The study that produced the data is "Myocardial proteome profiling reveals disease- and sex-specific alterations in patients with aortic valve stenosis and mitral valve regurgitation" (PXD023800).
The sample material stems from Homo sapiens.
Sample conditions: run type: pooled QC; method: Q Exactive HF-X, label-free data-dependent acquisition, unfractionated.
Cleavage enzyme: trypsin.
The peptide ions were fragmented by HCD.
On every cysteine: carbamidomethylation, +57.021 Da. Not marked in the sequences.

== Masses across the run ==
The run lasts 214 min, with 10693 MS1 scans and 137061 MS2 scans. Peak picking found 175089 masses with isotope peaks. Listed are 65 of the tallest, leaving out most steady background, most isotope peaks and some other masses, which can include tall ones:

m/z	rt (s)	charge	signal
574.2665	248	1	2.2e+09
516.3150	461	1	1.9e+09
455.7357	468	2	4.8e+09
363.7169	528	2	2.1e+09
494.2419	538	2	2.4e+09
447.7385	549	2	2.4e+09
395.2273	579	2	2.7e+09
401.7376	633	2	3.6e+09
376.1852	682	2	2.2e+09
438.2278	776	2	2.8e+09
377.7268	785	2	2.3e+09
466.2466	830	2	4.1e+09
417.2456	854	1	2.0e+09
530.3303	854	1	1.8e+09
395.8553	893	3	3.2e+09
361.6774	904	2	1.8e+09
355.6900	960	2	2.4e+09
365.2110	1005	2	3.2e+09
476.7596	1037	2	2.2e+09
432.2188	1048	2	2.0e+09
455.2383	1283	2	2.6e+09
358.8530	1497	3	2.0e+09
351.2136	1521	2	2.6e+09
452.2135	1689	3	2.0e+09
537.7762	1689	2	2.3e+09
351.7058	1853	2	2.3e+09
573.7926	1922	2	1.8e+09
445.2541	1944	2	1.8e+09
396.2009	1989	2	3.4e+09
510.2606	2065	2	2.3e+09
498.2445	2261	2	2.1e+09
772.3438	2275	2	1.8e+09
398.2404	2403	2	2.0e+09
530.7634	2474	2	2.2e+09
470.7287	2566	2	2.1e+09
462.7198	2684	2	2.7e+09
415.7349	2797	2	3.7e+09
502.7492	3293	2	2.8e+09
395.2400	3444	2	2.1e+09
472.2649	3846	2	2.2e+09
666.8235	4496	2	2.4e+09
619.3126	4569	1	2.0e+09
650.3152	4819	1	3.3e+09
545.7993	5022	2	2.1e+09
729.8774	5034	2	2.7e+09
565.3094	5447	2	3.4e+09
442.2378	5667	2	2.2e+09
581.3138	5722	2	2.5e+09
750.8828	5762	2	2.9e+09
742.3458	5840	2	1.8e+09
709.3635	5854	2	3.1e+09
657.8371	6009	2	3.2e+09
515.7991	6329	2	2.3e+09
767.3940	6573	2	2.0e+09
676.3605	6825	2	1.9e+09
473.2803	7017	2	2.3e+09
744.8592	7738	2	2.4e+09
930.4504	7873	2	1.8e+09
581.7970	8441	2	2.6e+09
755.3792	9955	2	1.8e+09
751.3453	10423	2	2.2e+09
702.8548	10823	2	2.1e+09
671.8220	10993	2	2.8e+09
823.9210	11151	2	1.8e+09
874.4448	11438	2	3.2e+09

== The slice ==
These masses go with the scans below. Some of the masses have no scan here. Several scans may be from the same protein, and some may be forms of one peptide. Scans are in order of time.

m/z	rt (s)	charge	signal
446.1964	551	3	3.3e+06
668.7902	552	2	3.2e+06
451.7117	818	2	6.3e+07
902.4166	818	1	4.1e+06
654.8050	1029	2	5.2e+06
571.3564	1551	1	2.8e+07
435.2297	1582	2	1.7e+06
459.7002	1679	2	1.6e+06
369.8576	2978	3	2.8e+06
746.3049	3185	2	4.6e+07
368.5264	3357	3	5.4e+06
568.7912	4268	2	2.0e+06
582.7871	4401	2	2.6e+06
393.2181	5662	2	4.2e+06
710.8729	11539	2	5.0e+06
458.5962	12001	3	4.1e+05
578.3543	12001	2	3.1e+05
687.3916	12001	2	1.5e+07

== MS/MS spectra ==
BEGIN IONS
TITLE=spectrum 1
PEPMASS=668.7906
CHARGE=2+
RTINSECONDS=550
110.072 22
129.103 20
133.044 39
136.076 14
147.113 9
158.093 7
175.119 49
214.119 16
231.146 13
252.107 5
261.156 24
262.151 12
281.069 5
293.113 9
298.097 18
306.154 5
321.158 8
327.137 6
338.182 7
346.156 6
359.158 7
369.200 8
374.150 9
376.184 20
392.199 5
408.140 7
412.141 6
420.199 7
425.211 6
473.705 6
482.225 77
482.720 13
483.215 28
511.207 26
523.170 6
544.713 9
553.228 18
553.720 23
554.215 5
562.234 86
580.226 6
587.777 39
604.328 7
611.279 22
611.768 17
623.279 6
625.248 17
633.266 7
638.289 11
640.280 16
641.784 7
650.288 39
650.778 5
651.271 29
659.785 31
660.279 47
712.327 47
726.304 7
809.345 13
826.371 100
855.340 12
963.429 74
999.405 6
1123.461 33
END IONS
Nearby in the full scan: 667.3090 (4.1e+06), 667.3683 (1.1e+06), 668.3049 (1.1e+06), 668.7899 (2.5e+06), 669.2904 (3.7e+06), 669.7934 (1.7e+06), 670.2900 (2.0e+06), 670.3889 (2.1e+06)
Possible peptides: {"GGVCHNTEGSYR": 0.99}
From: Fibrillin-1 (FBN1, P35555)
Fragment matches: Imm-H (110.07), Imm-C(cam) (133.04), Imm-Y (136.08), y1-NH3 (158.09), y1 (175.12), b3 (214.12), int. HN (252.11), int. CH (298.10), y2-NH3 (321.16), y2 (338.18), a4 (346.16), b4 (374.15), int. CHN (412.14), y3 (425.21), y8-NH3 2+ (473.71), a5 (483.22), b5 (511.21), y9-H2O 2+ (553.23), y9-NH3 2+ (553.72), y9 2+ (562.23), y5 (611.28), y10 2+ (611.77), b6 (625.25), y11 2+ (640.28), p-H2O 2+ (659.79), p-NH3 2+ (660.28), y6 (712.33), b7 (726.30), y7-NH3 (809.35), y7 (826.37), b8 (855.34), y8 (963.43), b10 (999.41), y9 (1123.46)

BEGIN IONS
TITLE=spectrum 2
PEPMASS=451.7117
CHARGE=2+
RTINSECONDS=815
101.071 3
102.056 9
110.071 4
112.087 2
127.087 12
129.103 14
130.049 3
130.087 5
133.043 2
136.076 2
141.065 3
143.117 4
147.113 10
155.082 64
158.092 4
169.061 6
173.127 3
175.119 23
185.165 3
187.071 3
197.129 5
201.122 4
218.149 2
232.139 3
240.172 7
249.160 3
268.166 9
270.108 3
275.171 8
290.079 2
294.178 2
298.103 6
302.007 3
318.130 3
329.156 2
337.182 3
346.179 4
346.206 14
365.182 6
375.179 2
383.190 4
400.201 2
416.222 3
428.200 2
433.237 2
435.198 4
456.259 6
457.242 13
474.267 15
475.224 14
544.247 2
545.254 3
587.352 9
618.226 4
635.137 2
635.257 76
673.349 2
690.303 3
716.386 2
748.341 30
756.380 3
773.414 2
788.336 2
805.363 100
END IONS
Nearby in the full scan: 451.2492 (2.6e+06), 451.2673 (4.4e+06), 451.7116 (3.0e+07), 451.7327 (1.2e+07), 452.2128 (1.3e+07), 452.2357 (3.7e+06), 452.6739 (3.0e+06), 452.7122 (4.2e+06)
Possible peptides: {"PGICENGR": 0.99}
From: Fibrillin-1 (FBN1, P35555) (or a close relative)
Fragment matches: Imm-E (102.06), Imm-R-NH3 (112.09), a2 (127.09), Imm-C(cam) (133.04), b2 (155.08), y1-NH3 (158.09), y1 (175.12), y2 (232.14), a3 (240.17), b3 (268.17), int. CE (290.08), y5 2+ (318.13), y3-NH3 (329.16), y3 (346.18), a4 (400.20), b4 (428.20), y4 (475.22), y5-NH3 (618.23), y5 (635.26), y6 (748.34), y7-NH3 (788.34), y7 (805.36)

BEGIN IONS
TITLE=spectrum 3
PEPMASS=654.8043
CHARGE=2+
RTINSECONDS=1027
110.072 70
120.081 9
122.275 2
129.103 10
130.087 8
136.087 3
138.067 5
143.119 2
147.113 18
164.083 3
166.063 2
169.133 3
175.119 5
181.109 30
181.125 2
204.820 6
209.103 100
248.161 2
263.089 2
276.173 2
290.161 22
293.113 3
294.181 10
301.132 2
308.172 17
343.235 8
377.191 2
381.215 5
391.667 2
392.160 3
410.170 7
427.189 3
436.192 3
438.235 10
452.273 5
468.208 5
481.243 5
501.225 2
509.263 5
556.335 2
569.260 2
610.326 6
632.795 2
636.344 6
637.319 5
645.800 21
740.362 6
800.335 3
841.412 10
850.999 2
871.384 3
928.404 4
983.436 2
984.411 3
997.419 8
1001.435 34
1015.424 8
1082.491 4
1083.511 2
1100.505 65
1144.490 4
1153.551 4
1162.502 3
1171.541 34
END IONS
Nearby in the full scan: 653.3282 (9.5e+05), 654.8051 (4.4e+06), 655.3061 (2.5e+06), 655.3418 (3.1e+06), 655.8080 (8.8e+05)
Possible peptides: no confident match

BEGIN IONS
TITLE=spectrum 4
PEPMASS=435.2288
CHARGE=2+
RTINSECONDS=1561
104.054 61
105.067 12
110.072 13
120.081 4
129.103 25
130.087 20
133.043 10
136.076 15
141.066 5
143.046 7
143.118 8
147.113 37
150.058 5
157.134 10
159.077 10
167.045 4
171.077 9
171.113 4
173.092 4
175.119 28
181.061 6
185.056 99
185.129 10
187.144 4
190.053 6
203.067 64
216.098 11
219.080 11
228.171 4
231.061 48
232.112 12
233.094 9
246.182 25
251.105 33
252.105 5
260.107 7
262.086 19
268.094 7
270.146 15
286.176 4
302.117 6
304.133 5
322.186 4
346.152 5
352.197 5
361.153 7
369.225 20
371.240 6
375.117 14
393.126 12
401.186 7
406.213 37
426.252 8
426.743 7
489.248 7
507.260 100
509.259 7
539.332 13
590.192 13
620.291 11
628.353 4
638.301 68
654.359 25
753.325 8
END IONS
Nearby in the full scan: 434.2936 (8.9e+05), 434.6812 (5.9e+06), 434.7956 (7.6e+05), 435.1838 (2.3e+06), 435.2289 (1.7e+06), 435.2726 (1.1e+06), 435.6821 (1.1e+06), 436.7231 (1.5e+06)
Possible peptides: {"SQDGLPPR": 0.90}
From: Acyl-coenzyme A thioesterase 9, mitochondrial (ACOT9, Q9Y305)
Fragment matches: y1 (175.12), b2 (216.10), y3-NH3 (352.20), y3 (369.23), y5 (539.33), y6 (654.36)
Apparently also in the isolation window: DDMTCVK [z=2] - y1 (147.11), b2 (231.06), y2 (246.18), y3 (406.21), y4 (507.26), y5 (638.30), y6 (753.33)

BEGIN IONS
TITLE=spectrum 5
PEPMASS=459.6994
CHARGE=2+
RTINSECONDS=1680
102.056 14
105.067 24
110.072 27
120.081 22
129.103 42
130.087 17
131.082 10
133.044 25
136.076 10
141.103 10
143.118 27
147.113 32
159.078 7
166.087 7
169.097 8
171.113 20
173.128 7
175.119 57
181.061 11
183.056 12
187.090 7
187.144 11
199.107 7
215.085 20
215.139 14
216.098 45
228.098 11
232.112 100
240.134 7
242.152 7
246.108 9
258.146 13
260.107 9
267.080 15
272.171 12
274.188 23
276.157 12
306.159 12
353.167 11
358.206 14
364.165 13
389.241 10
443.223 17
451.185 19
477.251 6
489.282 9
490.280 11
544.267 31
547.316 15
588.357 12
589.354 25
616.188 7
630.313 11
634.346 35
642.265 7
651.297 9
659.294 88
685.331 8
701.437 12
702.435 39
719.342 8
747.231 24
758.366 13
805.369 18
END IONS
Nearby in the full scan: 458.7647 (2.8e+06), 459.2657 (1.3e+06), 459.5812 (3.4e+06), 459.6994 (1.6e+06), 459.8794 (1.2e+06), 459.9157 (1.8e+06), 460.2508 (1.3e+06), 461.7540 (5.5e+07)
Possible peptides: {"CVDTHMR": 0.99}
From: Fibrillin-1 (FBN1, P35555) (or a close relative)
Fragment matches: Imm-H (110.07), a1 (133.04), y1 (175.12), a2 (232.11), b2 (260.11), y2 (306.16), y3 (443.22), p-NH3 2+ (451.19), y4 (544.27), y5-NH3 (642.27), y5 (659.29), y6 (758.37)

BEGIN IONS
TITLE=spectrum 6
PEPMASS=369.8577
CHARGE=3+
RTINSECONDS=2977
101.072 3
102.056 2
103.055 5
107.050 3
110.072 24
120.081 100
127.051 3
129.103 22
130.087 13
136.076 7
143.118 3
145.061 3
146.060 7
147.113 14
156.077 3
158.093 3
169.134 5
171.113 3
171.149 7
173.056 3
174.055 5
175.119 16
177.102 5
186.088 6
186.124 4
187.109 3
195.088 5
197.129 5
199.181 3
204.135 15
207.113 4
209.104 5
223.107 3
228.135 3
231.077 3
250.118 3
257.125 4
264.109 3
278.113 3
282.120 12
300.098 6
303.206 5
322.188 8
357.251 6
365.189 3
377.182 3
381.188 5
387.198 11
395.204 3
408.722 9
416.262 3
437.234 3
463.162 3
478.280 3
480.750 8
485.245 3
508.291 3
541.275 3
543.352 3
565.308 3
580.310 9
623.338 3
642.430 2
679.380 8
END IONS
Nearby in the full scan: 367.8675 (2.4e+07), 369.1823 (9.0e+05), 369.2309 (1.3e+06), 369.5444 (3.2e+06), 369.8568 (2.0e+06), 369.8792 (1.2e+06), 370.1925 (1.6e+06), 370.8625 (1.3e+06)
Possible peptides: {"FSGHVSW[+3.9949]VGK": 0.90}
From: Acyl-coenzyme A thioesterase 9, mitochondrial (ACOT9, Q9Y305)
Fragment matches: Imm-H (110.07), Imm-F (120.08), int. SG-H2O (127.05), y1-H2O (129.10), y1-NH3 (130.09), int. SG (145.06), y1 (147.11), y2-H2O (186.12), y2-NH3 (187.11), int. GH (195.09), y2 (204.14), a2 (207.11), int. SW[+3.9949]-CO (250.12), int. SGH-H2O (264.11), int. SW[+3.9949] (278.11), int. SGH (282.12), y3 (303.21), int. VSW[+3.9949] (377.18), int. SGHV (381.19), y7 2+ (408.72), y8 2+ (437.23), y9 2+ (480.75), y5 (580.31), y6 (679.38)

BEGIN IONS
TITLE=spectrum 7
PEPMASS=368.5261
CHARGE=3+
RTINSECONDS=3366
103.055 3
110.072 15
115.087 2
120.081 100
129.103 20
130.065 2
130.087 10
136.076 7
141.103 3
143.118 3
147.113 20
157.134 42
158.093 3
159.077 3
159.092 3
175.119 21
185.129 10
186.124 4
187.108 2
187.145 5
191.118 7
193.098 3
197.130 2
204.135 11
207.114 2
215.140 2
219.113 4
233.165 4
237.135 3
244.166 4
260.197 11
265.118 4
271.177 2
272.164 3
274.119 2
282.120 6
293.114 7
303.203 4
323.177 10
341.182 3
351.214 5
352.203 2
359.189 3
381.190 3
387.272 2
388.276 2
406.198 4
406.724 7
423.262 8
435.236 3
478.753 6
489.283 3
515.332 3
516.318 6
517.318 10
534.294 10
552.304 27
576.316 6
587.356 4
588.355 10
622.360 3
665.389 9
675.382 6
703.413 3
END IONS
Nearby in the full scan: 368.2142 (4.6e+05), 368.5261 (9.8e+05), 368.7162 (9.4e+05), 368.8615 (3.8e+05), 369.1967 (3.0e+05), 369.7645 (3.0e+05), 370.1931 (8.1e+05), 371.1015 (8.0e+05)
Relative to scan 6, this peptide measures about 3.99 Da lighter. The peaks in common include scan 6's y1, y2 and y3. Moved by the same mass, divided by the ion's charge: scan 6's y5 to 576.32, y6 to 675.38, y7 2+ to 406.72, y8 2+ to 435.24, y9 2+ to 478.75.
Possible peptides: {"FSGHVSWVGK": 0.99}
From: Acyl-coenzyme A thioesterase 9, mitochondrial (ACOT9, Q9Y305)
Fragment matches: Imm-H (110.07), Imm-F (120.08), y1-H2O (129.10), y1-NH3 (130.09), y1 (147.11), Imm-W (159.09), y2-H2O (186.12), y2-NH3 (187.11), y2 (204.14), a2 (207.11), b3-H2O (274.12), int. SGH (282.12), y3 (303.20), int. SGHV (381.19), y7 2+ (406.72), y8 2+ (435.24), y9 2+ (478.75), y4 (489.28), y5 (576.32), y6 (675.38)

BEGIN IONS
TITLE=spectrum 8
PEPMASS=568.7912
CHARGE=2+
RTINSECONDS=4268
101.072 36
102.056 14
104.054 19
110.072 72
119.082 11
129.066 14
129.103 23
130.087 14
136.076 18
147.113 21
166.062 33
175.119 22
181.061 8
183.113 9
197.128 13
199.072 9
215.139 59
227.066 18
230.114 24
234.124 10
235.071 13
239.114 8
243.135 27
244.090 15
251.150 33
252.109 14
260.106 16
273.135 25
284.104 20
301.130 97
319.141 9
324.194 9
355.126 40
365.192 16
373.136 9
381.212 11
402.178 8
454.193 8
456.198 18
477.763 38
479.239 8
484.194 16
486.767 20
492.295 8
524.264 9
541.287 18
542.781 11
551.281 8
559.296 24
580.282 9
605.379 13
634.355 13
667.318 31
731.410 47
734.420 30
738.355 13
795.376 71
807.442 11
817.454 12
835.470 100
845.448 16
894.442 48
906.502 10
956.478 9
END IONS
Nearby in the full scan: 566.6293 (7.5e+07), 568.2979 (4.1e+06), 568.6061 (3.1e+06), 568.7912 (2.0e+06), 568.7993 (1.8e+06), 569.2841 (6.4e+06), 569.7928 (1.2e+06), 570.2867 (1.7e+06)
Possible peptides: {"EIVGASTNW[+3.9949]R": 0.90}
From: Acyl-coenzyme A thioesterase 9, mitochondrial (ACOT9, Q9Y305)
Fragment matches: a1 (102.06), y1 (175.12), a2 (215.14), b2 (243.14), b3-H2O (324.19), y2 (365.19), b4-H2O (381.21), y3 (479.24), y4 (580.28), y5 (667.32), y6 (738.36), y7 (795.38), y8 (894.44)

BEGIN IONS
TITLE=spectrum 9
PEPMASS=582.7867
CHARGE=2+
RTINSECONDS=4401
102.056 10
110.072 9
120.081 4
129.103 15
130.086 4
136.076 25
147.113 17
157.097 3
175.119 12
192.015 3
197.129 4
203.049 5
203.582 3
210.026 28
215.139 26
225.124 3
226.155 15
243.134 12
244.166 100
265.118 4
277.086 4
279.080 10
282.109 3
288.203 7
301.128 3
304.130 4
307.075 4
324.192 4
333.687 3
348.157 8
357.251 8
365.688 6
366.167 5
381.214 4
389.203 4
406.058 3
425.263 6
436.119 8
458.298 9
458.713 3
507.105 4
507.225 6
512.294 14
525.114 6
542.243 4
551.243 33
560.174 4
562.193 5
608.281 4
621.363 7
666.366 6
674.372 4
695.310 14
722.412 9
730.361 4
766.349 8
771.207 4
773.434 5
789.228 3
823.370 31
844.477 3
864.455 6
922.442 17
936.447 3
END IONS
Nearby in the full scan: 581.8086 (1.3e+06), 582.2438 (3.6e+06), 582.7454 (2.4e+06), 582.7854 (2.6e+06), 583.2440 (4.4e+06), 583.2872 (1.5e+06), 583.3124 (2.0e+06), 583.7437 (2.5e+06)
Compared with scan 8, the neutral mass is about 27.99 Da heavier. The peaks in common include that scan's b2 and y1. Moved by the same mass: that scan's y4 to 608.28, y5 to 695.31, y6 to 766.35, y7 to 823.37, y8 to 922.44.
Possible peptides: {"EIVGASTNW[+31.9898]R": 0.85, "another sequence or form": 0.15}
From: Acyl-coenzyme A thioesterase 9, mitochondrial (ACOT9, Q9Y305)
Fragment matches: a1 (102.06), y1 (175.12), a2 (215.14), b2-H2O (225.12), b2 (243.13), b3-H2O (324.19), y5 2+ (348.16), b4-H2O (381.21), y4 (608.28), y5 (695.31), y6 (766.35), y7 (823.37), y8 (922.44)

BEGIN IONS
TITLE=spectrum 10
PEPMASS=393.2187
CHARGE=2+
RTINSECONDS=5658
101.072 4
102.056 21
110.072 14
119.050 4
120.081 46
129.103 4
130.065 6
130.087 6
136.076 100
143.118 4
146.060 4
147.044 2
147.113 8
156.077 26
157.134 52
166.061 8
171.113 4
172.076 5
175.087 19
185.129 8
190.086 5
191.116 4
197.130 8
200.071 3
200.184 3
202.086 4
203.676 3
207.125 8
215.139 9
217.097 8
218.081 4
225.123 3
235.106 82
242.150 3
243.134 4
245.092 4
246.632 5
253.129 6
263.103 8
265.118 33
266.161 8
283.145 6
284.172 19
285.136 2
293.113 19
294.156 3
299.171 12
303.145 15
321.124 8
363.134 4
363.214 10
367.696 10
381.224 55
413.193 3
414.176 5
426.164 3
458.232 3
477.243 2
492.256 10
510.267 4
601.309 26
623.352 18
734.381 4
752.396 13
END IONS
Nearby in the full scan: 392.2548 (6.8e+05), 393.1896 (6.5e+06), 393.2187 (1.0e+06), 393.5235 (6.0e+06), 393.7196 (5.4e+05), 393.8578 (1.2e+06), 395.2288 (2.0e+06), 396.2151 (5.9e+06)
Possible peptides: {"ALGLQFH": 0.40, "another sequence or form": 0.60}
From: Mitochondrial import inner membrane translocase subunit TIM44 (TIMM44, O43615), if the peptide is right
Fragment matches: Imm-Q (101.07), Imm-H (110.07), Imm-F (120.08), y1 (156.08), a2 (157.13), b2 (185.13), b3 (242.15), y2-H2O (285.14), int. GLQ (299.17), y2 (303.15), y3-H2O (413.19), y3-NH3 (414.18), y5 (601.31)

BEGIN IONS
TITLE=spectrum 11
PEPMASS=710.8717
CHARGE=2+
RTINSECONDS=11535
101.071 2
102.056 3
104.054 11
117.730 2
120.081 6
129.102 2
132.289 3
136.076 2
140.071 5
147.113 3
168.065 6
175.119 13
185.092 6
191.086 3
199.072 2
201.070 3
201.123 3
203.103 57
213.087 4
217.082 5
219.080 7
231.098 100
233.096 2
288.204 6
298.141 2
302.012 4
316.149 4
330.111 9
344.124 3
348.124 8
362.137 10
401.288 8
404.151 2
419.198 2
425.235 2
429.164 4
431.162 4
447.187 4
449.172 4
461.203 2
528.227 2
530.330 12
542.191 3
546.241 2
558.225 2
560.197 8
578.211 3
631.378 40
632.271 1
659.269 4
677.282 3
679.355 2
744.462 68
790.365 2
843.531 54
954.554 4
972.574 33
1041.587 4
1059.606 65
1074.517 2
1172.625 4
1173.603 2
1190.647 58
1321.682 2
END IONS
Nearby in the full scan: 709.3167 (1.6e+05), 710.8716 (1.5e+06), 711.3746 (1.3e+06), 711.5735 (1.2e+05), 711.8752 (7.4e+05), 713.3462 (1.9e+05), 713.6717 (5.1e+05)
Possible peptides: {"TEMSEVLTEILR": 0.99}
From: Mitochondrial import inner membrane translocase subunit TIM44 (TIMM44, O43615)
Fragment matches: Imm-E (102.06), Imm-M (104.05), y1 (175.12), int. MS-CO (191.09), int. SE-H2O (199.07), int. MS-H2O (201.07), a2 (203.10), b2-H2O (213.09), int. SE (217.08), int. MS (219.08), b2 (231.10), y2 (288.20), int. SEV-H2O (298.14), int. SEV (316.15), int. EMS-H2O (330.11), b3-H2O (344.12), int. EMS (348.12), b3 (362.14), y3 (401.29), b4-H2O (431.16), b4 (449.17), y4 (530.33), b5-H2O (560.20), b5 (578.21), y5 (631.38), b6-H2O (659.27), b6 (677.28), y6 (744.46), b7 (790.37), y7 (843.53), y8 (972.57), y9-H2O (1041.59), y9 (1059.61), y10-H2O (1172.63), y10 (1190.65)

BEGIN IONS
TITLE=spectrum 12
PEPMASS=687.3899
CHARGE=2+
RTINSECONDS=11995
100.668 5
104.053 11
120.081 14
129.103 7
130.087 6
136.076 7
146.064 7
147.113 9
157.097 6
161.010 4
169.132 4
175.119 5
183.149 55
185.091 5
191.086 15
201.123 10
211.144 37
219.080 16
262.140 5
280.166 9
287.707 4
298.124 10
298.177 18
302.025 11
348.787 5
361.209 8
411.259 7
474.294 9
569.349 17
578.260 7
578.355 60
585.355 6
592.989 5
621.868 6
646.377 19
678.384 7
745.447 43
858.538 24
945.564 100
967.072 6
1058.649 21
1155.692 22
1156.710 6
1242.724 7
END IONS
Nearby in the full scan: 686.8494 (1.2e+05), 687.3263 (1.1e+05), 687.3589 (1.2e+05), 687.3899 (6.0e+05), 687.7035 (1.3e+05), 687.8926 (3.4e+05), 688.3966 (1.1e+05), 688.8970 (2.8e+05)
Possible peptides: {"MSPLSIVTALVDK": 0.99}
From: Acyl-coenzyme A thioesterase 9, mitochondrial (ACOT9, Q9Y305)
Fragment matches: Imm-M (104.05), y1-H2O (129.10), y1-NH3 (130.09), y1 (147.11), int. SP-CO (157.10), int. PL-CO (183.15), int. SP (185.09), a2 (191.09), int. LS (201.12), int. PL (211.14), b2 (219.08), y2 (262.14), int. SPL-H2O (280.17), b3-H2O (298.12), int. SPL (298.18), y3 (361.21), int. PLSI (411.26), y4 (474.29), y11-H2O 2+ (569.35), y11 2+ (578.36), y12 2+ (621.87), y6 (646.38), p-H2O 2+ (678.38), y7 (745.45), y8 (858.54), y9 (945.56), y10 (1058.65), y11 (1155.69), y12 (1242.72)

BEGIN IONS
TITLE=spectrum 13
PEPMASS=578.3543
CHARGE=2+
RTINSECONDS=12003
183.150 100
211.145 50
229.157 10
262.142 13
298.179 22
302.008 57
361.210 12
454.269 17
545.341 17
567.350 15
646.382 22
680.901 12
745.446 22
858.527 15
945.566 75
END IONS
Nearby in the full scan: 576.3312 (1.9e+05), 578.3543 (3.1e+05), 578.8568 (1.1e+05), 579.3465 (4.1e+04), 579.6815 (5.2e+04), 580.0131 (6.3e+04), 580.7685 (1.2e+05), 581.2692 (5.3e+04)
Compared with scan 12, the neutral mass is about 218.07 Da lighter. The two peak together, so the shorter may have broken off the longer in the ion source. Recurring here: that scan's y2, y3, y6, y7, y8 and y9.
Possible peptides: {"PLSIVTALVDK": 0.99}
From: Acyl-coenzyme A thioesterase 9, mitochondrial (ACOT9, Q9Y305)
Fragment matches: a2 (183.15), b2 (211.15), y2 (262.14), b3 (298.18), y3 (361.21), y6 (646.38), y7 (745.45), y8 (858.53), y9 (945.57)

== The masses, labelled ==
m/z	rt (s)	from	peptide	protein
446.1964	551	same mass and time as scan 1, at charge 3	GGVCHNTEGSYR	FBN1
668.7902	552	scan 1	GGVCHNTEGSYR	FBN1
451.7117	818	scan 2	PGICENGR	FBN1 (or a close relative)
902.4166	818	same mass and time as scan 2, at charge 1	PGICENGR	FBN1 (or a close relative)
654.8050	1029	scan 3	unknown	-
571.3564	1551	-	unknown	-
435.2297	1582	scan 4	SQDGLPPR	ACOT9
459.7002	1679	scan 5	CVDTHMR	FBN1 (or a close relative)
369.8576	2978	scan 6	FSGHVSW[+3.9949]VGK	ACOT9
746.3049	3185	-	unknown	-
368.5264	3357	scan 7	FSGHVSWVGK	ACOT9
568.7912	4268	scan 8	EIVGASTNW[+3.9949]R	ACOT9
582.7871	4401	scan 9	EIVGASTNW[+31.9898]R	ACOT9
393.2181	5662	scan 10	ALGLQFH (only a guess)	TIMM44, if the peptide is right
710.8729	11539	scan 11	TEMSEVLTEILR	TIMM44
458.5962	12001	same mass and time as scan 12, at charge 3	MSPLSIVTALVDK	ACOT9
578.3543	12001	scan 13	PLSIVTALVDK	ACOT9
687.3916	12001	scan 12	MSPLSIVTALVDK	ACOT9

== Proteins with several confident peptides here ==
- Scans 1, 2 and 5: 3 peptides of Fibrillin-1 (FBN1, P35555). These scans cover residues 652-658, 1126-1137 and 2299-2306 of its 2871 residues. 2 of the peptides could also come from a close relative.
- Scans 4, 6, 7, 8, 9, 12 and 13: 5 peptides of Acyl-coenzyme A thioesterase 9, mitochondrial (ACOT9, Q9Y305). These scans cover residues 46-55, 74-81, 139-151 and 167-176 of its 439 residues.